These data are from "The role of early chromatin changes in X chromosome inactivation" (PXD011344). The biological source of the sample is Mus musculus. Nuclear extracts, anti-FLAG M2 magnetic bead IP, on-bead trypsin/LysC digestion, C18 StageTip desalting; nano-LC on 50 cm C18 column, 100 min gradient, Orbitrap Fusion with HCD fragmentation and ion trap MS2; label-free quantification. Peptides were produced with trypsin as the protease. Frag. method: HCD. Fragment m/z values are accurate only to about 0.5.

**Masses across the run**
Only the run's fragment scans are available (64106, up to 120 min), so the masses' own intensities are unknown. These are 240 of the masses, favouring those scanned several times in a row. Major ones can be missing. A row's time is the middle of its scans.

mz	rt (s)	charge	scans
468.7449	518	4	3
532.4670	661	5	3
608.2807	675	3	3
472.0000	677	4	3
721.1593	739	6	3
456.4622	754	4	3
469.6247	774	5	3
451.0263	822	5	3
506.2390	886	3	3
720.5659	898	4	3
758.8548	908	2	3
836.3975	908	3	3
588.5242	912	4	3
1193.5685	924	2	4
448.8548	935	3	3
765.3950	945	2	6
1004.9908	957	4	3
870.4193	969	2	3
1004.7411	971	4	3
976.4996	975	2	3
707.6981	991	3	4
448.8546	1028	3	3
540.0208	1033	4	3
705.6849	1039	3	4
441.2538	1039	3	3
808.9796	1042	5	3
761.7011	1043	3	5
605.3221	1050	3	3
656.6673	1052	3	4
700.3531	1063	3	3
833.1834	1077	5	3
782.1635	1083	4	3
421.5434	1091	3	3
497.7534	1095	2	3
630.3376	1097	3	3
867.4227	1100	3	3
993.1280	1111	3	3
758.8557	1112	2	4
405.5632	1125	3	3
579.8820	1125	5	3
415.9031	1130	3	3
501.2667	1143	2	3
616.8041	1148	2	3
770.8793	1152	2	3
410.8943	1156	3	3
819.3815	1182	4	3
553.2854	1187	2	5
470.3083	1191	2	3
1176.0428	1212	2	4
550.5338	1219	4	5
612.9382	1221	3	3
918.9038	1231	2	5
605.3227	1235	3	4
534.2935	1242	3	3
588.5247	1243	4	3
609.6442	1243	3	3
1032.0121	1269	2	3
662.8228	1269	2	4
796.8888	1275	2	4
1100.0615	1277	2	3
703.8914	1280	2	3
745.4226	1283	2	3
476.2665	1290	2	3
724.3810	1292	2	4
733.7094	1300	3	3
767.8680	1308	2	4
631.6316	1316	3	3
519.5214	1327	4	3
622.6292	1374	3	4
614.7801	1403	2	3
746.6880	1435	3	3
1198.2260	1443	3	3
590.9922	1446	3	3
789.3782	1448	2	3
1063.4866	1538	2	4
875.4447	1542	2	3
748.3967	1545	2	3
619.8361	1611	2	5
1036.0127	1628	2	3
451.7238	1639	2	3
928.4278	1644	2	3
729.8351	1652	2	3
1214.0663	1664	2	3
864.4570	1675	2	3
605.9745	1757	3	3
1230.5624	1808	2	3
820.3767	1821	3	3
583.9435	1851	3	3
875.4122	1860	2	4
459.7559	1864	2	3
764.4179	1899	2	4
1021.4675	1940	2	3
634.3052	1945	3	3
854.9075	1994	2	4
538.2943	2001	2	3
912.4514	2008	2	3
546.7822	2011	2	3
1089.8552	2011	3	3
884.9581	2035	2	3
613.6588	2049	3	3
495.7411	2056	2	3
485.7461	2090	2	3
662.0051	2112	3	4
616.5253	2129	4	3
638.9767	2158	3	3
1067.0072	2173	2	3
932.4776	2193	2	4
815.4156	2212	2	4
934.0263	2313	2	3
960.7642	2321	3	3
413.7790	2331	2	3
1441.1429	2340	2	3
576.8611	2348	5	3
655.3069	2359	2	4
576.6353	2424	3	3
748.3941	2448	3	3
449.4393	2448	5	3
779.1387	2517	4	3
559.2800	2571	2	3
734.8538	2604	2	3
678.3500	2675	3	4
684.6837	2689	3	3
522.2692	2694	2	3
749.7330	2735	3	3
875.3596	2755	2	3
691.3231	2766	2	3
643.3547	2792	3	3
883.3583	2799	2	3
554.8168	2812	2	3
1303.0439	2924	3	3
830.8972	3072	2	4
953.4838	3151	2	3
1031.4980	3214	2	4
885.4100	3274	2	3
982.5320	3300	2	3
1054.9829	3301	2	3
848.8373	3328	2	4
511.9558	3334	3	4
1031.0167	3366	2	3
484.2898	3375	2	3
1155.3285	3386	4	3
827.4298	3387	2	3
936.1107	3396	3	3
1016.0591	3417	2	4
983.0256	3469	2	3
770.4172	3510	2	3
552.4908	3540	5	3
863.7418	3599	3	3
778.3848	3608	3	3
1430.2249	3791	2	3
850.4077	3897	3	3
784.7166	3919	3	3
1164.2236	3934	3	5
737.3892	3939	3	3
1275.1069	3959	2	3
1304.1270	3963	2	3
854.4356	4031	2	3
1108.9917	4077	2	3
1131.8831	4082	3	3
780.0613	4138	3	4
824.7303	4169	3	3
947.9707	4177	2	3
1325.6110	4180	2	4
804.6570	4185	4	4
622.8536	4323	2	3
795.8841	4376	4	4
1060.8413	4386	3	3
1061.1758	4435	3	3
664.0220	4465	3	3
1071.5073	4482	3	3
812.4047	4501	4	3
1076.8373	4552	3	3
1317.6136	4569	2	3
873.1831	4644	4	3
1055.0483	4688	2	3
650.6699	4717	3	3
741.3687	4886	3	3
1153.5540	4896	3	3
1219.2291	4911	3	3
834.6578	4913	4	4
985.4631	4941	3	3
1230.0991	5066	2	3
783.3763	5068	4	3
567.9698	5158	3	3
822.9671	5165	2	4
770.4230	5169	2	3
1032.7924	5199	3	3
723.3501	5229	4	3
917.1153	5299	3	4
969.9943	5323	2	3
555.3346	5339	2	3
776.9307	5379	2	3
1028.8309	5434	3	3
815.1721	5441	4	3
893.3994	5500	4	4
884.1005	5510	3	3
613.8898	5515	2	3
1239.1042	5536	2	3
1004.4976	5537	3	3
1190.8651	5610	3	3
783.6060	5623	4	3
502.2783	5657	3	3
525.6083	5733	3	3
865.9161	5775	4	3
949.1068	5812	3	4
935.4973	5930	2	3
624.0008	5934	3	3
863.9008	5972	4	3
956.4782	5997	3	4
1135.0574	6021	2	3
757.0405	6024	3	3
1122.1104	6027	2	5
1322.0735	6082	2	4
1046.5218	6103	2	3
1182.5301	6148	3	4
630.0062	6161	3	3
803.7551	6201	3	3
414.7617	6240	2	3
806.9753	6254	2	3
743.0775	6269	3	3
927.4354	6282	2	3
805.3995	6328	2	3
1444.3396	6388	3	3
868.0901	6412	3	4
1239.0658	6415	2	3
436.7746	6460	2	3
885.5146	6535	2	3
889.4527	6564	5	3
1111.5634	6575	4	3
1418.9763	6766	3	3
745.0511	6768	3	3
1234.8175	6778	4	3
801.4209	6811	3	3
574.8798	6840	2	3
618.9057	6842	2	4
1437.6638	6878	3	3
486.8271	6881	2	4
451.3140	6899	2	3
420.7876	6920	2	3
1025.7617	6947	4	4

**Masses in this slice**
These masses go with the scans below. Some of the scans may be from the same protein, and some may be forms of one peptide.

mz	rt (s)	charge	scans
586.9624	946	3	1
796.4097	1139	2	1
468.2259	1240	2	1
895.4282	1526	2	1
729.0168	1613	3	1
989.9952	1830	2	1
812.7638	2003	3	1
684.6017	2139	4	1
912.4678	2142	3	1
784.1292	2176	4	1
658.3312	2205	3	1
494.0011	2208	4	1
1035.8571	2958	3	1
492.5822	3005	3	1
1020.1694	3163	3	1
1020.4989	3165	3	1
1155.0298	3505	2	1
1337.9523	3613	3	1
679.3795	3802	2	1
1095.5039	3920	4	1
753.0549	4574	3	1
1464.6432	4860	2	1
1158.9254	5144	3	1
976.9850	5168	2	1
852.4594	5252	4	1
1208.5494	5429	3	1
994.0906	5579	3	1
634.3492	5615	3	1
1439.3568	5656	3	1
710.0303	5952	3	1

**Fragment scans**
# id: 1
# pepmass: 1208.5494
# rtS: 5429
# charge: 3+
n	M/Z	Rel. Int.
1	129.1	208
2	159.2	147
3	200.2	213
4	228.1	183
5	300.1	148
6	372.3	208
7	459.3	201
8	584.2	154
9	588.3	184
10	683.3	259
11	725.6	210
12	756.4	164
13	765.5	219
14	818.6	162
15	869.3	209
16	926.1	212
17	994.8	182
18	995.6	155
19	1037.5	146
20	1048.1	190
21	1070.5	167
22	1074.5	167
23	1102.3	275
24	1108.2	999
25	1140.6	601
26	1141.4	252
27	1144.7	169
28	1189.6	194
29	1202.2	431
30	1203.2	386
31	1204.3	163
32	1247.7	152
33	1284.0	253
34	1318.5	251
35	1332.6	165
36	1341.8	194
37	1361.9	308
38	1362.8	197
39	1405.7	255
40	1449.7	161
Putative IDs:
- (+42.01)-MEPDSVIEDKTIELMNTSVMEDQNEDESPKK (confidence 90%)
Peaks accounted for:
mz,ion
129.1,y1-H2O
372.3,y3
459.3,y4
584.2,b5-H2O
588.3,y5
683.3,b6-H2O
725.6,y12++
765.5,b13++
818.6,y14++
869.3,y15++
926.1,y16++
994.8,b17++
1037.5,y27+++
1048.1,y18++
1074.5,y9
1108.2,y29+++
1144.7,b20-H2O++
1189.6,y10
1202.2,precursor-H2O+++
1284.0,y22++
1318.5,y11
1332.6,y23-NH3++ or y23-H2O++
1405.7,y24++
1449.7,y12

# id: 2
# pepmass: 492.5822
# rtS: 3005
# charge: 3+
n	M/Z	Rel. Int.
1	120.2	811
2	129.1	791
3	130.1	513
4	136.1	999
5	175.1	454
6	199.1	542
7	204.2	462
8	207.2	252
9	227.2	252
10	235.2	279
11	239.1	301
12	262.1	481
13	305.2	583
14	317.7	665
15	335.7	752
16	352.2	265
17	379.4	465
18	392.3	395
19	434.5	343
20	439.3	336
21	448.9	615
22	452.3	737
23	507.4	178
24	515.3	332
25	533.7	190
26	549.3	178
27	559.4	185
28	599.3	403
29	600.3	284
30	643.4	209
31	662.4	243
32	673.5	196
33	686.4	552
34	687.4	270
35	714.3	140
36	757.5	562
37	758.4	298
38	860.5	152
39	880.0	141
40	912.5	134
Putative IDs:
- LTHYFQSFFTGK (confidence 99%)
Peaks accounted for:
mz,ion
120.2,imm. F
129.1,y1-H2O
136.1,imm. Y
204.2,y2
305.2,y3
352.2,b3
439.3,b7++
452.3,y4
515.3,b4
599.3,y5
662.4,b5
686.4,y6
687.4,y6 iso1
860.5,b7-NH3

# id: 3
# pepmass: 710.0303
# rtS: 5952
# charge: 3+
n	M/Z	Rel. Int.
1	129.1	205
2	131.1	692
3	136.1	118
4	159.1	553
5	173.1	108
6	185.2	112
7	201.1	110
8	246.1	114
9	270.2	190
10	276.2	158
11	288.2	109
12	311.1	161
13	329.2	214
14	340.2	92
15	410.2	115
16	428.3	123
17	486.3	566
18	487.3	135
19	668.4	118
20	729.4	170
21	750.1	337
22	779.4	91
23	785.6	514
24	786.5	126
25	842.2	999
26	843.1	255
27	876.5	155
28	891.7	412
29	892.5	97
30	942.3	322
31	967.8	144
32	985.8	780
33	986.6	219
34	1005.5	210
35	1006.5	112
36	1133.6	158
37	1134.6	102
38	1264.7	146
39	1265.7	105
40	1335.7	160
Putative IDs:
- SASTVIAYAMKEFGWPLEK (confidence 99%)
Peaks accounted for:
mz,ion
129.1,y1-H2O
131.1,a2
136.1,imm. Y
246.1,b3
276.2,y2
329.2,b4-H2O
428.3,b5-H2O
486.3,y4
487.3,y4 iso1
668.4,y11++
729.4,y6
750.1,y12++
785.6,y13++
842.2,y14++
876.5,y7
891.7,y15++
942.3,y16++
985.8,y17++
1005.5,y8
1006.5,y8 iso1
1133.6,y9
1134.6,y9 iso1
1264.7,y10
1265.7,y10 iso1
1335.7,y11

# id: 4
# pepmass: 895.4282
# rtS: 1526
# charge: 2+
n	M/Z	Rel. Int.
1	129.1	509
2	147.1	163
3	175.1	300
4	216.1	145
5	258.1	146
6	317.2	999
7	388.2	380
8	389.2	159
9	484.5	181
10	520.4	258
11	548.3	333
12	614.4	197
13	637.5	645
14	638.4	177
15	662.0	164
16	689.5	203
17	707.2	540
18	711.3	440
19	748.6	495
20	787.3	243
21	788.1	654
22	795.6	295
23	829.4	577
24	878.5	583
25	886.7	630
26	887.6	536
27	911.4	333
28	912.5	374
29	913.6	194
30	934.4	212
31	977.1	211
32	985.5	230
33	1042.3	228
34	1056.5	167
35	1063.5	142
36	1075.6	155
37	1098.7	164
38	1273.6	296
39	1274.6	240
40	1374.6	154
Putative IDs:
- AREQELEACSQELQR (confidence 90%)
Peaks accounted for:
mz,ion
175.1,y1
614.4,b5
886.7,precursor-H2O++
934.4,y8
1063.5,y9
1374.6,b12

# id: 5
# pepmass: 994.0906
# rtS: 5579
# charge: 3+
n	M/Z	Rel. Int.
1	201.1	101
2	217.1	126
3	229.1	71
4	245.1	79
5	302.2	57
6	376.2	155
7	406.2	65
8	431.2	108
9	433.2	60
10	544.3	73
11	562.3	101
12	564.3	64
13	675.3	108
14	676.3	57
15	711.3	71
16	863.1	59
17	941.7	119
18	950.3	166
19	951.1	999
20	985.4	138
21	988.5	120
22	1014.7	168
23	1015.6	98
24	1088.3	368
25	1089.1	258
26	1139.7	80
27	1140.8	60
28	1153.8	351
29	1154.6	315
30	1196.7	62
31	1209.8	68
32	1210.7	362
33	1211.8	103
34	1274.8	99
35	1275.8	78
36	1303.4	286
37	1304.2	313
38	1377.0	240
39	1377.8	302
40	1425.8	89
Putative IDs:
- MPFGELM(+15.99)FE(-18.01)SSSSCGWVHGVCFSASGSR (confidence 10%)
- MPFGELM(+15.99)FESSSS(-18.01)CGWVHGVCFSASGSR (confidence 5%)
- MPFGELM(+15.99)FES(-18.01)SSSCGWVHGVCFSASGSR (confidence 5%)
- MPFGELM(+15.99)FESS(-18.01)SSCGWVHGVCFSASGSR (confidence 5%)
- another sequence or form (confidence 75%)
The peaks do not settle the modification site.
Peaks accounted for (first sequence):
mz,ion
201.1,a2
217.1,b4++
229.1,b2
245.1,y2-NH3
302.2,y3-NH3
376.2,b3
406.2,y4
433.2,b4
544.3,b5-H2O
562.3,b5
564.3,y6
675.3,b6
676.3,b6 iso1
711.3,y7
951.1,y19++
988.5,precursor-H2O+++
1153.8,y22++
1209.8,y23++
1274.8,y24++
1303.4,y25++
1377.0,y26++

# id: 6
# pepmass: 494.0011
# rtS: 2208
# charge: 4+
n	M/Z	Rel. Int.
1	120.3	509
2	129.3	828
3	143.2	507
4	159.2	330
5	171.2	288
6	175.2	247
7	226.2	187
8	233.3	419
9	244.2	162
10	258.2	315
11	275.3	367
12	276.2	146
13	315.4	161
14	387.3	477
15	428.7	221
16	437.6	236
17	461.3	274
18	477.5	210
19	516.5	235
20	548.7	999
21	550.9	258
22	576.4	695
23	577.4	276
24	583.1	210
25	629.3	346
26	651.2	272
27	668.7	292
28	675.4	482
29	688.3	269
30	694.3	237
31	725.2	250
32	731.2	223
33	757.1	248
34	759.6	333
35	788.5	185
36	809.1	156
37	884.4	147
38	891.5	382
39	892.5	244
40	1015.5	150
Putative IDs:
- VAWVSHDSTVCLVDADKK (confidence 99%)
Peaks accounted for:
mz,ion
129.3,y1-H2O
143.2,a2
159.2,imm. W
171.2,b2
258.2,y2-NH3
275.3,y2
461.3,y4
576.4,y5
577.4,y5 iso1
675.4,y6
757.1,b14++
759.6,y14++
788.5,y7
809.1,y15++
891.5,y8
892.5,y8 iso1

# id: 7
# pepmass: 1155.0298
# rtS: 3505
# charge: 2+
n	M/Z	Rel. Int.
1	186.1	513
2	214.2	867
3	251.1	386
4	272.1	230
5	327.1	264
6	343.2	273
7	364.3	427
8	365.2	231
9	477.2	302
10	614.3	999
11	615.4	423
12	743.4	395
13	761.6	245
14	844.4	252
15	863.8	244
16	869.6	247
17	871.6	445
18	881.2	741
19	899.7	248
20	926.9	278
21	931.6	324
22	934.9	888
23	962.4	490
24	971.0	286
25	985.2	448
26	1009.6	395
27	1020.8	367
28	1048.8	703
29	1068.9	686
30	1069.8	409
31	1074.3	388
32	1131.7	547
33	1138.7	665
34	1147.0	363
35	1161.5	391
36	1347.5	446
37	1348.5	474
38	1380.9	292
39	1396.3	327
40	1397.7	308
Putative IDs:
- NVIDGDLCEQFNSMEPNKQK (confidence 90%)
Peaks accounted for:
mz,ion
186.1,a2
214.2,b2
327.1,b3
614.3,y5
615.4,y5 iso1
743.4,y6
1048.8,y18++
1348.5,b12

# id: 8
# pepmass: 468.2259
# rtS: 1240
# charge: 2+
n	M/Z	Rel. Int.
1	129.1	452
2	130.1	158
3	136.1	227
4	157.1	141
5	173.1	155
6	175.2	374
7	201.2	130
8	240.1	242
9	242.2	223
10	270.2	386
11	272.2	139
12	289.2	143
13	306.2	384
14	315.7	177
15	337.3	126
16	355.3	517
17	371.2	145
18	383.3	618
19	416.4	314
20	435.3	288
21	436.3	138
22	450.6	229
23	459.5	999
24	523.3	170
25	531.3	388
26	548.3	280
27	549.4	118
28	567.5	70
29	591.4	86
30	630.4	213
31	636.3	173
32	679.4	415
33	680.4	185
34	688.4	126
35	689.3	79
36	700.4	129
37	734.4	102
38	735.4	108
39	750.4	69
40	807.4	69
Putative IDs:
- QQMLEMR (confidence 99%)
Peaks accounted for:
mz,ion
157.1,y1-H2O
175.2,y1
240.1,b2-NH3
289.2,y2-NH3
306.2,y2
371.2,b3-NH3
435.3,y3
459.5,precursor-H2O++
531.3,y4-NH3
548.3,y4
549.4,y4 iso1
630.4,b5
679.4,y5
680.4,y5 iso1
807.4,y6

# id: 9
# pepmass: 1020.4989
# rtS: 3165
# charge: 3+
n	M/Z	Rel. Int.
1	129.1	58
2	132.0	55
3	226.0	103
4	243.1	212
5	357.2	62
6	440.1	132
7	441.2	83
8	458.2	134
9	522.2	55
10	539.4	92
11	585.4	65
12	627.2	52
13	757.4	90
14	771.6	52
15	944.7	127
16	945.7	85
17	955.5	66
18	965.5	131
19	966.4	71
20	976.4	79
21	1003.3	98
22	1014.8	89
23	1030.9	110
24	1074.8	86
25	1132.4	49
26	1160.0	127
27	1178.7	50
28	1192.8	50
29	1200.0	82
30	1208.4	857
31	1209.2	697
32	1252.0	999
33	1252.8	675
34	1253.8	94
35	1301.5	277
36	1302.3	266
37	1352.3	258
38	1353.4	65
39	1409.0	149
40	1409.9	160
Putative IDs:
- NQNTVSPGNSGDRPQQ(+0.98)VSQVSVEAFSGLR (confidence 35%)
- NQNTVSPGNSGDRPQ(+0.98)QVSQVSVEAFSGLR (confidence 30%)
- NQNTVSPGNSGDRPQQVSQ(+0.98)VSVEAFSGLR (confidence 10%)
- NQNTVSPGN(+0.98)SGDRPQQVSQVSVEAFSGLR (confidence 5%)
- another sequence or form (confidence 20%)
The peaks do not settle the modification site.
Peaks accounted for (first sequence):
mz,ion
226.0,b2-NH3
243.1,b2
357.2,b3
440.1,b4-H2O or y8++
458.2,b4
539.4,b5-H2O
627.2,b6-NH3
944.7,y17++
965.5,y9
966.4,y9 iso1
1014.8,precursor-H2O+++
1030.9,y19++
1074.8,y20++
1160.0,y22++
1192.8,y11
1200.0,y23-NH3++ or y23-H2O++
1208.4,y23++
1252.0,y24++
1301.5,y25++
1352.3,y26++
1409.0,y27++

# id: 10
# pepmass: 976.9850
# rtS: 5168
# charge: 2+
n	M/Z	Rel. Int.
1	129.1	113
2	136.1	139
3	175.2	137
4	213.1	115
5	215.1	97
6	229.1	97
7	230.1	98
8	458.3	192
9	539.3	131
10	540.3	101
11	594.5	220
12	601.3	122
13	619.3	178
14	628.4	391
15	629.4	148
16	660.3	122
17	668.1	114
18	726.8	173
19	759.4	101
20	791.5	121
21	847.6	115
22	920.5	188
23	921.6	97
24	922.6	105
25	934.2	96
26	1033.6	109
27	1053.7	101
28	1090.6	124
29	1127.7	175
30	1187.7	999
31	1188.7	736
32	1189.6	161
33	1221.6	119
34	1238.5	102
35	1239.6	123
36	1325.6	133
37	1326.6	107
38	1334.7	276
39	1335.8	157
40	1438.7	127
Putative IDs:
- EIDNFFPGLFAYHNIR (confidence 90%)
Peaks accounted for:
mz,ion
136.1,imm. Y
175.2,y1
215.1,a2
539.3,y4
594.5,y10++
601.3,b5-H2O
619.3,b5
668.1,y11++
920.5,y7
921.6,y7 iso1
1033.6,y8 or b9
1090.6,y9
1187.7,y10
1188.7,y10 iso1
1334.7,y11
1335.8,y11 iso1

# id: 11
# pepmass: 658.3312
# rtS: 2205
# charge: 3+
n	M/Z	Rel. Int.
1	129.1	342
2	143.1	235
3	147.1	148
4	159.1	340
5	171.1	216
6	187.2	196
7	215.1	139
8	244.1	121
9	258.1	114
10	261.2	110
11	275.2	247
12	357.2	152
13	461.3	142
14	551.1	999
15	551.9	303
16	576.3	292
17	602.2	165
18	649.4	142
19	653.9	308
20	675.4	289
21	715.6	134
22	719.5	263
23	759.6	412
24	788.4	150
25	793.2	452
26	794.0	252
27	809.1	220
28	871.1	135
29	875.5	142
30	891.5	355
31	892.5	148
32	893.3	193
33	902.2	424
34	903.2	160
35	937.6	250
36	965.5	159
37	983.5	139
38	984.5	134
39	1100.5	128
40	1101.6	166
Same neutral mass as scan 6, at another charge and at about the same time. Shared peaks include scan 6's y2, y4, y5, y6, y7, y8, y14++ and y15++.
Putative IDs:
- VAWVSHDSTVCLVDADKK (confidence 99%)
Peaks accounted for:
mz,ion
129.1,y1-H2O
143.1,a2
147.1,y1
159.1,imm. W
171.1,b2
258.1,y2-NH3
275.2,y2
357.2,b3
461.3,y4
576.3,y5
675.4,y6
759.6,y14++
788.4,y7
809.1,y15++
891.5,y8
892.5,y8 iso1
902.2,y16++
937.6,y17++
965.5,b9-H2O
983.5,b9

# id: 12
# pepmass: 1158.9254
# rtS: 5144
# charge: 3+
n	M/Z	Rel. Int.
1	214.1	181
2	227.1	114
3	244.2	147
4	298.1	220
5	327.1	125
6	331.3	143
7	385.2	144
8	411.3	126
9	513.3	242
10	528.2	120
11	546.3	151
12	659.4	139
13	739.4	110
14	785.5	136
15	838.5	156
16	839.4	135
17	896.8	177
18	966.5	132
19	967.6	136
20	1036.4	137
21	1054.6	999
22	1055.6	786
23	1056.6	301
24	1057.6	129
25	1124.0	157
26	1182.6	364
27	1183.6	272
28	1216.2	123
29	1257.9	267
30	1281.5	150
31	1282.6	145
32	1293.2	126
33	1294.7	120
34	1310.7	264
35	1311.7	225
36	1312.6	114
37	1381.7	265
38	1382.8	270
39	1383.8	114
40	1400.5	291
Putative IDs:
- VNIADPDIQSEVSVQSPEAIAQQPAQ(+0.98)VLSQSPK (confidence 40%)
- VNIADPDIQSEVSVQSPEAIAQQ(+0.98)PAQVLSQSPK (confidence 20%)
- VNIADPDIQ(+0.98)SEVSVQSPEAIAQQPAQVLSQSPK (confidence 20%)
- VNIADPDIQSEVSVQ(+0.98)SPEAIAQQPAQVLSQSPK (confidence 5%)
- another sequence or form (confidence 15%)
The peaks do not settle the modification site.
Peaks accounted for (first sequence):
mz,ion
214.1,b2
227.1,y2-NH3
244.2,y2
327.1,b3
331.3,y3
513.3,b5
528.2,y5-H2O or y10++
546.3,y5
659.4,y6
838.5,b8
966.5,b9
1036.4,b10-NH3
1055.6,y10
1056.6,y10 iso1
1182.6,b11
1183.6,y11
1281.5,b12
1282.6,b12 iso1
1294.7,b25++ or y12-NH3
1311.7,y12
1312.6,y12 iso1
1382.8,y13
1383.8,y13 iso1

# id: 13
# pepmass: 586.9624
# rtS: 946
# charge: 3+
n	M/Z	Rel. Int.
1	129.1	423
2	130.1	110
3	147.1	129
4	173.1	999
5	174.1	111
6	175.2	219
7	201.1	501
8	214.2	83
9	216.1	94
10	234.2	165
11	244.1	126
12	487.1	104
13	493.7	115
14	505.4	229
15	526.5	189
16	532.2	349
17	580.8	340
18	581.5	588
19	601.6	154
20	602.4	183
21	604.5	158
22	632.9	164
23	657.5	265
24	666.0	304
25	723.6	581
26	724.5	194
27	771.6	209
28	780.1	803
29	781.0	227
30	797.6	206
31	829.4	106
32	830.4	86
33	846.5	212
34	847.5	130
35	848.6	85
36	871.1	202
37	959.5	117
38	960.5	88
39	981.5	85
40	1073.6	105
Putative IDs:
- SLLDQENLNNNNSKR (confidence 99%)
Peaks accounted for:
mz,ion
173.1,a2
175.2,y1
201.1,b2
505.4,b9-H2O++
666.0,y11++
723.6,y12++
780.1,y13++
829.4,y7-NH3
846.5,y7
847.5,y7 iso1
959.5,y8
960.5,y8 iso1
1073.6,y9

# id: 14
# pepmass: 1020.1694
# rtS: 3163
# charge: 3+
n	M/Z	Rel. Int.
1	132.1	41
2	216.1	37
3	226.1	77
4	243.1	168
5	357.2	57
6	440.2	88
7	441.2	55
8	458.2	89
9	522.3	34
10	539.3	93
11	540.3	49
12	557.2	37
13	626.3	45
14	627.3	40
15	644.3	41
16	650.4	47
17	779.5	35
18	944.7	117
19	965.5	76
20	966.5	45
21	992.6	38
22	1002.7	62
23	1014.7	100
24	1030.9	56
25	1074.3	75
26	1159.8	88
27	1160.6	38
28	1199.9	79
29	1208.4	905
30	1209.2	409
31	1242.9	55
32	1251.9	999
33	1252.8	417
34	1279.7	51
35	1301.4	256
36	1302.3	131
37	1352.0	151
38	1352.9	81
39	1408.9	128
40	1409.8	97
Putative IDs:
- NQNTVSPGNSGDRPQQVSQVSVEAFSGLR (confidence 99%)
Peaks accounted for:
mz,ion
226.1,b2-NH3
243.1,b2
357.2,b3
440.2,b4-H2O
458.2,b4
539.3,b5-H2O
557.2,b5
626.3,b6-H2O
644.3,b6
650.4,y6
779.5,y7
944.7,y17++
965.5,y9
966.5,y9 iso1
1030.9,y19++
1074.3,y20++
1159.8,y22++
1208.4,y23++
1251.9,y24++
1279.7,y12
1301.4,y25++
1352.0,y26++
1408.9,y27++

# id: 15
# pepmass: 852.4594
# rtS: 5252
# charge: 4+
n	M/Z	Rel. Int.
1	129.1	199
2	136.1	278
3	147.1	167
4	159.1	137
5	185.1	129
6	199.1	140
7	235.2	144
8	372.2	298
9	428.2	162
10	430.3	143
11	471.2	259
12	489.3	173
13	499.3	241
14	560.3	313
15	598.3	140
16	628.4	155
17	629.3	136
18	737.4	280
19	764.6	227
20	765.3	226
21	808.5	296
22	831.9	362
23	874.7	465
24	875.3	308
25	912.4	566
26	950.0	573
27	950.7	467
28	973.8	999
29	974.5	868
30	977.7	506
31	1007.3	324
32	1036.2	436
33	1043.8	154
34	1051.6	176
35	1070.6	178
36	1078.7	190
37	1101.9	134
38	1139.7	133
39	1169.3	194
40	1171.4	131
Putative IDs: unidentified

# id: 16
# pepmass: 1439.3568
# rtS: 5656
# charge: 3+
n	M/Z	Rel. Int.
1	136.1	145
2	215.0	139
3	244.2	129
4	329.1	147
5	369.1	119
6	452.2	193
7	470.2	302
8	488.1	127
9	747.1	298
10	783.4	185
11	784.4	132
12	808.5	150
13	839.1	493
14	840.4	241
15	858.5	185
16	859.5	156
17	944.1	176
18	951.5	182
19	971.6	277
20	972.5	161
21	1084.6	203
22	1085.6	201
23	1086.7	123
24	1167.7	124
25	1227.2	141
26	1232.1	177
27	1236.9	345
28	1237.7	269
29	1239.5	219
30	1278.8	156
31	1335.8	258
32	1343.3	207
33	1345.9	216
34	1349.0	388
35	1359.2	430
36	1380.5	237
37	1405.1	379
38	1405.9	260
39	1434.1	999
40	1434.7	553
Putative IDs: no reliable match

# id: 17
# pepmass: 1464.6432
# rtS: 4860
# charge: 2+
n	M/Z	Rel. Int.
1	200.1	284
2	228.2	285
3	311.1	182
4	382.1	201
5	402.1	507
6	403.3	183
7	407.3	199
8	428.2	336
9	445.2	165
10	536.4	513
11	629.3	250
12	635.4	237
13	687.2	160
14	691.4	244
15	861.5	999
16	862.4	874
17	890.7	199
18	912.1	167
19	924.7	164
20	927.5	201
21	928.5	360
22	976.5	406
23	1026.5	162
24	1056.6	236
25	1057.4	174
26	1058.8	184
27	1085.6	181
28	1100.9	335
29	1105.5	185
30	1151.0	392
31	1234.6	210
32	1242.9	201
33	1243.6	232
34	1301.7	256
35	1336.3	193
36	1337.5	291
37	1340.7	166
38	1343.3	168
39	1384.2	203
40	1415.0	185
Putative IDs:
- NLTANDPSQDYVASDCEEDPEVEFLK (confidence 90%)
Peaks accounted for:
mz,ion
200.1,a2
228.2,b2
311.1,b3-H2O
382.1,b4-H2O
407.3,y3
536.4,y4
629.3,b6
635.4,y5
861.5,y7
976.5,y8
1056.6,b10
1057.4,b10 iso1
1058.8,y18++
1105.5,y9
1151.0,y20++
1234.6,y10
1301.7,b12-NH3
1337.5,y11

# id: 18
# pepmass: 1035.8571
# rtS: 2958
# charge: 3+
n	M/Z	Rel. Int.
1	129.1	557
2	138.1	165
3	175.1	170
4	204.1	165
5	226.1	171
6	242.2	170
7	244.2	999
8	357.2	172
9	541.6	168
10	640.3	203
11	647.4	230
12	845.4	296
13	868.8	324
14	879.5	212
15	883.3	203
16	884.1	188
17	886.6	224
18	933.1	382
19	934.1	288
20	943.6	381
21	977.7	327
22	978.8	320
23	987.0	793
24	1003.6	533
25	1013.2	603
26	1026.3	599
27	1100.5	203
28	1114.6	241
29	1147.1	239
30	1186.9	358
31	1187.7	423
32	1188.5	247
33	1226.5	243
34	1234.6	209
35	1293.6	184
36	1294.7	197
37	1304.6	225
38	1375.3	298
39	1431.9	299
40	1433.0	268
Putative IDs:
- LKAADSDLQITNAQTKEEYTDDNALIPK (confidence 90%)
Peaks accounted for:
mz,ion
129.1,y1-H2O
226.1,y2-H2O
242.2,b2
244.2,y2
357.2,y3
541.6,y5
640.3,y11++
879.5,b24+++
883.3,y15++
1026.3,y18++
1226.5,b22++
1304.6,y23++
1375.3,b25++
1431.9,b26++

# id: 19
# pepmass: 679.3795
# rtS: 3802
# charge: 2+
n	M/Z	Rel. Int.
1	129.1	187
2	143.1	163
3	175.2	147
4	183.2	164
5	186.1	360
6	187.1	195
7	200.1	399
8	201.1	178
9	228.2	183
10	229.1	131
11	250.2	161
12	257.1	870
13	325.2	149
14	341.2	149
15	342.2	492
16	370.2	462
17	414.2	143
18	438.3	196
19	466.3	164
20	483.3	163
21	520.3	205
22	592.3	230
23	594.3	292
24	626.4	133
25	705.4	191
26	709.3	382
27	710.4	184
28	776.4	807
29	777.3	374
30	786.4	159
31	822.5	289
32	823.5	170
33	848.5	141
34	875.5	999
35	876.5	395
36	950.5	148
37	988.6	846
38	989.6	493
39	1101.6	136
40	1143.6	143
Putative IDs:
- AANILVGENLICK (confidence 99%)
Peaks accounted for:
mz,ion
129.1,y1-H2O
143.1,b2
250.2,y2
257.1,b3
342.2,a4
370.2,b4
438.3,y8++
466.3,b5-NH3
483.3,b5
776.4,y7
777.3,y7 iso1
875.5,y8
876.5,y8 iso1
988.6,y9
989.6,y9 iso1
1101.6,y10

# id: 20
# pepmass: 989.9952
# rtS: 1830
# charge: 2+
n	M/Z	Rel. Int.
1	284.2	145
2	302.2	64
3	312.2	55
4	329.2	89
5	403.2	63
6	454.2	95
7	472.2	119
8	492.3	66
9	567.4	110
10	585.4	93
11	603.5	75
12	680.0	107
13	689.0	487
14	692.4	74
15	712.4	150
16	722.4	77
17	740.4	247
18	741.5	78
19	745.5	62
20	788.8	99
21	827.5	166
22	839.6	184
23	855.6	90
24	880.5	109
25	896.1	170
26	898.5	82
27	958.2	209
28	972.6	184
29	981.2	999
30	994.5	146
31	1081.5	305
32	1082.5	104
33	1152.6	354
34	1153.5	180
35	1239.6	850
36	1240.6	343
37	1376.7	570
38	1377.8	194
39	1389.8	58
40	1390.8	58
Putative IDs:
- TSLTSLHSASSNTSLYGPR (confidence 99%)
Peaks accounted for:
mz,ion
284.2,b3-H2O
302.2,b3
312.2,y3-NH3
329.2,y3
403.2,b4
472.2,b5-H2O
492.3,y4
585.4,b6-H2O
603.5,b6
680.0,y13-H2O++
689.0,y13++
692.4,y6
712.4,a7
722.4,b7-H2O
740.4,b7
741.5,b7 iso1
745.5,y14++
788.8,y15++
827.5,b8
839.6,y16++
880.5,b9-H2O
896.1,y17++
898.5,b9
981.2,precursor-H2O++
994.5,y9
1081.5,y10
1082.5,y10 iso1
1152.6,y11
1153.5,y11 iso1
1239.6,y12
1240.6,y12 iso1
1376.7,y13
1377.8,y13 iso1

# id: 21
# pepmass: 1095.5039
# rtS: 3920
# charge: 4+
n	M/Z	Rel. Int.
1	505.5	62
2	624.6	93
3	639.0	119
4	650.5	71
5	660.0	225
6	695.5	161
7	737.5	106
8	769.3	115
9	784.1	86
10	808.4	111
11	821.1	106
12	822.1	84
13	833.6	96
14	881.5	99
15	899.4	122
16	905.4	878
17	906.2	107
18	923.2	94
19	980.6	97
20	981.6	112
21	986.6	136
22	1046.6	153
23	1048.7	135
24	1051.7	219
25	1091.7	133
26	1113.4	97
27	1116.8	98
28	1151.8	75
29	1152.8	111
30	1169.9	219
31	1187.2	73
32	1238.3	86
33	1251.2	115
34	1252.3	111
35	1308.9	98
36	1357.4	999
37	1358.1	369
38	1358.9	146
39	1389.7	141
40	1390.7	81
Putative IDs:
- LSSDLTRETDEAAFEPDYNESDSESNVSVKEEEAVASISK selected as M+1 (confidence 55%)
- another sequence or form (confidence 45%)
Peaks accounted for:
mz,ion
505.5,y5
624.6,b11++
660.0,b12++
695.5,b13++
833.6,b15++
905.4,y25+++
1169.9,y22++
1251.2,y23++
1308.9,y24++
1357.4,y25++
1389.7,b13
1390.7,b13 iso1

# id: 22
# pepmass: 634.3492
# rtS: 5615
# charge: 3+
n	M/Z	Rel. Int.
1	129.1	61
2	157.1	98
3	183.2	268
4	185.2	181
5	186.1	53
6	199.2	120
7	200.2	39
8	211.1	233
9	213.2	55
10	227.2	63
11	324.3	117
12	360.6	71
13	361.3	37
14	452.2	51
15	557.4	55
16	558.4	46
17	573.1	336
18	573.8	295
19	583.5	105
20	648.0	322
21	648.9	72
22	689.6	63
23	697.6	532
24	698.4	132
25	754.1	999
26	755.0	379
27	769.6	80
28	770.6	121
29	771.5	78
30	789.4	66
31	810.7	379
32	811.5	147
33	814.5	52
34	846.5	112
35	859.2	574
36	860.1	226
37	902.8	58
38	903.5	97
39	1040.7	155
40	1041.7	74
Putative IDs:
- LAPLLVEQCVDFIRER (confidence 99%)
Peaks accounted for:
mz,ion
157.1,y1-H2O or a2
185.2,b2
573.1,y14+++ or y4
583.5,y9++
648.0,y10++
697.6,y11++
754.1,y12++
810.7,y13++
846.5,b8-H2O
859.2,y14++

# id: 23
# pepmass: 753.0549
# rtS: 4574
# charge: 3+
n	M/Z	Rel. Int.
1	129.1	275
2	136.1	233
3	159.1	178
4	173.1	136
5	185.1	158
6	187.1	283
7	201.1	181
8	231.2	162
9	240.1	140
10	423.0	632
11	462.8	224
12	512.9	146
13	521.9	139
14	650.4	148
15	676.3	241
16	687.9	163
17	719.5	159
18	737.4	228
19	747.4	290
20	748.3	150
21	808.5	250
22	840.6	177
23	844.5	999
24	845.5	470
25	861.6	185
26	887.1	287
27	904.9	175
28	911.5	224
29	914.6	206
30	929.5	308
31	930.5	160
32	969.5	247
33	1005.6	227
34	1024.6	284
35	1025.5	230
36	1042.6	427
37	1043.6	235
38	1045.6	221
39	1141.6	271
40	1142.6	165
Putative IDs:
- LDLSHEFSLVASNPAANSLGSK (confidence 90%)
Peaks accounted for:
mz,ion
129.1,y1-H2O
201.1,a2
423.0,y9++
521.9,b9++
650.4,b12++
676.3,y7
747.4,y8
748.3,y8 iso1
844.5,y9
845.5,y9 iso1
911.5,b8-H2O
929.5,b8
930.5,b8 iso1
1024.6,b9-H2O
1025.5,b9-H2O iso1
1042.6,b9
1043.6,b9 iso1
1045.6,y11
1141.6,b10
1142.6,b10 iso1

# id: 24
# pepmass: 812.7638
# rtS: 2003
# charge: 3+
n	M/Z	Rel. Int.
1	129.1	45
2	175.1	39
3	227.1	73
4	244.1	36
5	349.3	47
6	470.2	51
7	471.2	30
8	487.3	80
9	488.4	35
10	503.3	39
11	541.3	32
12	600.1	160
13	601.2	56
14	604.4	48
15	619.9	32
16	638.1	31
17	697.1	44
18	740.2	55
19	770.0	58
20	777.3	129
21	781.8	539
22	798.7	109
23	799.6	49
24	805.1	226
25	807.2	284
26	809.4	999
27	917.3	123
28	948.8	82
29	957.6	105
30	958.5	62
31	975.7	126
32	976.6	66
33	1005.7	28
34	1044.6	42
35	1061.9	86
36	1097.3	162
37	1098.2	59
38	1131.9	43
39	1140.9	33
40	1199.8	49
Putative IDs:
- SRAPERPASGPANTSPFLLPAGSR (confidence 90%)
Peaks accounted for:
mz,ion
175.1,y1
227.1,b2-NH3
349.3,b6++
470.2,y5-NH3
487.3,y5
488.4,y5 iso1
541.3,b5
600.1,y6
601.2,y6 iso1
697.1,b14++
740.2,b15++
777.3,b7-NH3 or y16-H2O++
807.2,precursor-H2O+++
948.8,y19++
957.6,y9
958.5,y9 iso1
975.7,b19++
1044.6,y10
1061.9,y21++
1097.3,y22++
1131.9,b23++

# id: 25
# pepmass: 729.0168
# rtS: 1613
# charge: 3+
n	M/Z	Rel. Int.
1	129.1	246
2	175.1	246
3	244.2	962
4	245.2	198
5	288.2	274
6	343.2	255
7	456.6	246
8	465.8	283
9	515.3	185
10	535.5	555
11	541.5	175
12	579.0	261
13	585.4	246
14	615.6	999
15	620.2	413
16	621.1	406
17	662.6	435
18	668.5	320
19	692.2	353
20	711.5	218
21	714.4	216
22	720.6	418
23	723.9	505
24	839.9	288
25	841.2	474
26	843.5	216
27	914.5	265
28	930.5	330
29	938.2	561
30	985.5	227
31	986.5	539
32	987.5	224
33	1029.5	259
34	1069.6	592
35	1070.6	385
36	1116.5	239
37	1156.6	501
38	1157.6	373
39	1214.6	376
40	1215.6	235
Putative IDs:
- ERVENSNTVSPEEELEPAR (confidence 90%)
Peaks accounted for:
mz,ion
175.1,y1
343.2,y3
465.8,b8++
515.3,b9++
535.5,y9++
579.0,y10++
585.4,y5
714.4,y6
843.5,y7
930.5,b8
1029.5,b9
1069.6,y9
1070.6,y9 iso1
1116.5,b10
1156.6,y10
1157.6,y10 iso1

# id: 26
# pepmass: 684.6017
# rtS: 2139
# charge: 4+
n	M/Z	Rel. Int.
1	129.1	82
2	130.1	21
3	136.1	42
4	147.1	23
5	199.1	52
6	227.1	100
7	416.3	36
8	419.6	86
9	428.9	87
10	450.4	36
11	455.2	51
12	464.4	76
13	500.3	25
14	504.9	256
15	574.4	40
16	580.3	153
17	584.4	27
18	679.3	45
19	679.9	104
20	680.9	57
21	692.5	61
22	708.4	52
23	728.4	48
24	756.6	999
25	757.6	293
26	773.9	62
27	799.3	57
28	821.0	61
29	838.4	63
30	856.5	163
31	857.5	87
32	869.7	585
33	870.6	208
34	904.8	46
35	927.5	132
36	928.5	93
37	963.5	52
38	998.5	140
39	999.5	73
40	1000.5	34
Putative IDs:
- KPDVSGSGAGAAPEPPASLLEPSRETSK (confidence 90%)
Peaks accounted for:
mz,ion
129.1,y1-H2O
147.1,y1
428.9,b10++
504.9,y14+++
580.3,y16+++ or y10++
584.4,b6
728.4,b8
756.6,y14++
821.0,y15++
838.4,b10-H2O
856.5,b10
857.5,b10 iso1
869.7,y16++
904.8,y17++
927.5,b11
928.5,b11 iso1
998.5,b12
999.5,b12 iso1

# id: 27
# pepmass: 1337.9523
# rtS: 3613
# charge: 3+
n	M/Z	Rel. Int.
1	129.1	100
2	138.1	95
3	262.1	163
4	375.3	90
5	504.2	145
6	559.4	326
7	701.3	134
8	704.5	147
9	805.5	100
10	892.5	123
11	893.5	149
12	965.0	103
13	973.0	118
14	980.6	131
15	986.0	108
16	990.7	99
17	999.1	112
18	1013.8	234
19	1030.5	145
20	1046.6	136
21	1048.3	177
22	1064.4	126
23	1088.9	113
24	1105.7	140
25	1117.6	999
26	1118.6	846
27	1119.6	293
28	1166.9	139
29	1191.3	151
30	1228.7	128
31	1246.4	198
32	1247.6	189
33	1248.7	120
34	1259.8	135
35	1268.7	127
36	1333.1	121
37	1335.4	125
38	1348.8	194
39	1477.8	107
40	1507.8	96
Putative IDs:
- STGTENQTMNPKPEYNDSVDLGGVETEPQSTSLEISR selected as M+1 (confidence 60%)
- STGTENQTMNPKPEYNDSVDLGGVETEPQ(+0.98)STSLEISR (confidence 20%)
- another sequence or form (confidence 20%)
A deamidated peptide is hard to tell from a heavier isotope of the unmodified one.
Peaks accounted for (first sequence):
mz,ion
262.1,y2
375.3,y3
504.2,y4
559.4,y10++
701.3,b7-NH3
704.5,y6
805.5,y7
892.5,y8
1064.4,b10
1117.6,y10
1118.6,y10 iso1
1166.9,y22++
1228.7,y11-H2O
1246.4,y11

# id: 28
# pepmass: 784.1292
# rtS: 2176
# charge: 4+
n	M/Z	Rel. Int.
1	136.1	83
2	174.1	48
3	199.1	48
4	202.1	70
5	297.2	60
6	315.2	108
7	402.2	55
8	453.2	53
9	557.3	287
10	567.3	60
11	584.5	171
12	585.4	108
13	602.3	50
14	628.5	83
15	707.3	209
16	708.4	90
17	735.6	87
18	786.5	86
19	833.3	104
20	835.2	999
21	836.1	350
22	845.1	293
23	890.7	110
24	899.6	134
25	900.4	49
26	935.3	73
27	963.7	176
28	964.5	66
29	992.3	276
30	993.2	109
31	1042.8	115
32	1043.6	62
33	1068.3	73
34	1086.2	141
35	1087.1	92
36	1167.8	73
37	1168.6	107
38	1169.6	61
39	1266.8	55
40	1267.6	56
Putative IDs:
- NSLSSLPTYSTGGAEPTTNSPGGHLPSHGPGR (confidence 99%)
Peaks accounted for:
mz,ion
136.1,imm. Y
174.1,a2
202.1,b2
297.2,b3-H2O
315.2,b3
402.2,b4
557.3,y17+++
602.3,b6
628.5,y13++
707.3,y7
708.4,y7 iso1
786.5,y16++
835.2,y17++
845.1,y26+++
890.7,y18-H2O++
899.6,y18++
935.3,y19++
963.7,y20++
992.3,y21++
1042.8,y22++
1086.2,y23++
1167.8,y24++
1168.6,y12
1169.6,y12 iso1
1266.8,y26++

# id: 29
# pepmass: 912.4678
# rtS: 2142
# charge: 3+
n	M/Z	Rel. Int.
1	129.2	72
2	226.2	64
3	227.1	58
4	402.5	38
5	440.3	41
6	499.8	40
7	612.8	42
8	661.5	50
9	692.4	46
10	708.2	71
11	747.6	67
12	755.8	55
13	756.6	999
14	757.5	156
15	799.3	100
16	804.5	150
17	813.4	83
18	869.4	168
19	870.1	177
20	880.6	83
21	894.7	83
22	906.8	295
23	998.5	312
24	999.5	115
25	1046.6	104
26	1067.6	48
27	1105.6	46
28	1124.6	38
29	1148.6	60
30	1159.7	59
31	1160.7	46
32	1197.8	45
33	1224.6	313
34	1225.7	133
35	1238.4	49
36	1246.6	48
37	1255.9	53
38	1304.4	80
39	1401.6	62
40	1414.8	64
The same neutral mass as scan 26, at another charge and at about the same time. Recurring here: that scan's b12, y14++ and y16++.
Putative IDs:
- KPDVSGSGAGAAPEPPASLLEPSRETSK (confidence 90%)
Peaks accounted for:
mz,ion
129.2,y1-H2O
226.2,b2
440.3,b4
499.8,b12++
612.8,b14++
661.5,b15++
747.6,y14-H2O++
756.6,y14++
799.3,b9
804.5,y7
869.4,y16++
906.8,precursor-H2O+++
998.5,b12
999.5,b12 iso1
1046.6,y9
1148.6,y24++
1159.7,y10
1160.7,y10 iso1
1224.6,b14
1225.7,b14 iso1
1255.9,y26++
1304.4,y27++
1401.6,b16-NH3
1414.8,y13

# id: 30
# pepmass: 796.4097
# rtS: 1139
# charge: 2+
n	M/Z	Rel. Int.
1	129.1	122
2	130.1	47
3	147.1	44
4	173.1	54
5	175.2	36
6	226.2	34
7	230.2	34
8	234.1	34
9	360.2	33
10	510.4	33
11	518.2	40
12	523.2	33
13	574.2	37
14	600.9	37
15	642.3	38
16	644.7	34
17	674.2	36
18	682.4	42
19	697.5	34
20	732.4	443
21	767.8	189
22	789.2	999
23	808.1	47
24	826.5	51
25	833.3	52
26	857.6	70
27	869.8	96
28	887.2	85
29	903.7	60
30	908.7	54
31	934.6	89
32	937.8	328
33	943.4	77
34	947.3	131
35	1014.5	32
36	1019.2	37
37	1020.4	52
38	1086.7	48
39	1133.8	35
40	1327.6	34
Putative IDs: unassigned

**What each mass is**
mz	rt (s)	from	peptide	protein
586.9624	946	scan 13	SLLDQENLNNNNSKR	Ssh1
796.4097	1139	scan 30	no label	-
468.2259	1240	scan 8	QQMLEMR	Mcm10
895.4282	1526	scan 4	AREQELEACSQELQR	Lzts2
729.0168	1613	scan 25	ERVENSNTVSPEEELEPAR	Mcm10
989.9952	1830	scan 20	TSLTSLHSASSNTSLYGPR	Shkbp1
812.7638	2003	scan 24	SRAPERPASGPANTSPFLLPAGSR	Ssh1
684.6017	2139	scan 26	KPDVSGSGAGAAPEPPASLLEPSRETSK	Ssh1
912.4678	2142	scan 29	KPDVSGSGAGAAPEPPASLLEPSRETSK	Ssh1
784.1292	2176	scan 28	NSLSSLPTYSTGGAEPTTNSPGGHLPSHGPGR	Lzts2
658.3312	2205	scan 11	VAWVSHDSTVCLVDADKK	Arpc1b
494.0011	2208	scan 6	VAWVSHDSTVCLVDADKK	Arpc1b
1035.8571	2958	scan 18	LKAADSDLQITNAQTKEEYTDDNALIPK	Rbbp6
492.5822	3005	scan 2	LTHYFQSFFTGK	Kif20b
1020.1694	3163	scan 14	NQNTVSPGNSGDRPQQVSQVSVEAFSGLR	Mcm10
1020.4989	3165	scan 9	NQNTVSPGNSGDRPQQ(+0.98)VSQVSVEAFSGLR (site uncertain)	Mcm10
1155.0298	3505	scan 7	NVIDGDLCEQFNSMEPNKQK	Sf3b3
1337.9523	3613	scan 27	STGTENQTMNPKPEYNDSVDLGGVETEPQSTSLEISR selected as M+1 (uncertain)	Kif20b
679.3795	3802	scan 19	AANILVGENLICK	Yes1
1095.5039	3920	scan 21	LSSDLTRETDEAAFEPDYNESDSESNVSVKEEEAVASISK selected as M+1 (uncertain)	Rbbp6, if the peptide is right
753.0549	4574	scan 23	LDLSHEFSLVASNPAANSLGSK	Kif20b
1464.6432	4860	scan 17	NLTANDPSQDYVASDCEEDPEVEFLK	Cir1
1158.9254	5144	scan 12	VNIADPDIQSEVSVQSPEAIAQQPAQ(+0.98)VLSQSPK (site uncertain)	Recql4
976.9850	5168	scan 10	EIDNFFPGLFAYHNIR	Ssh1
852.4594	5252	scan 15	no label	-
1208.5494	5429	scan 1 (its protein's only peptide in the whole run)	(+42.01)-MEPDSVIEDKTIELMNTSVMEDQNEDESPKK	Fbxw11 (rests on one peptide)
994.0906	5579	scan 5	MPFGELM(+15.99)FE(-18.01)SSSSCGWVHGVCFSASGSR (only a guess)	Arpc1b, if the peptide is right
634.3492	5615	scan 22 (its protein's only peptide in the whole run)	LAPLLVEQCVDFIRER	Arhgap22 (rests on one peptide)
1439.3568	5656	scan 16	no label	-
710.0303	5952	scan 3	SASTVIAYAMKEFGWPLEK	Ssh1

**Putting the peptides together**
- Scans 2, 23 and 27: 3 peptides of Kinesin-like protein KIF20B (Kif20b, Q80WE4). These scans cover residues 35-56, 434-445 and 1511-1547 of its 1774 residues.
- Scans 3, 10, 13, 24, 26 and 29: 5 peptides of Protein phosphatase Slingshot homolog 1 (Ssh1, Q76I79). These scans cover residues 344-359, 400-418, 613-627 and 701-752 of its 1042 residues.
- Scans 4 and 28: 2 peptides of Leucine zipper putative tumor suppressor 2 (Lzts2, Q91YU6). These scans cover residues 223-254 and 503-517 of its 671 residues.
- Scans 8, 9, 14 and 25: 3 peptides of Protein MCM10 homolog (Mcm10, Q0VBD2). These scans cover residues 242-270, 579-585 and 708-726 of its 885 residues.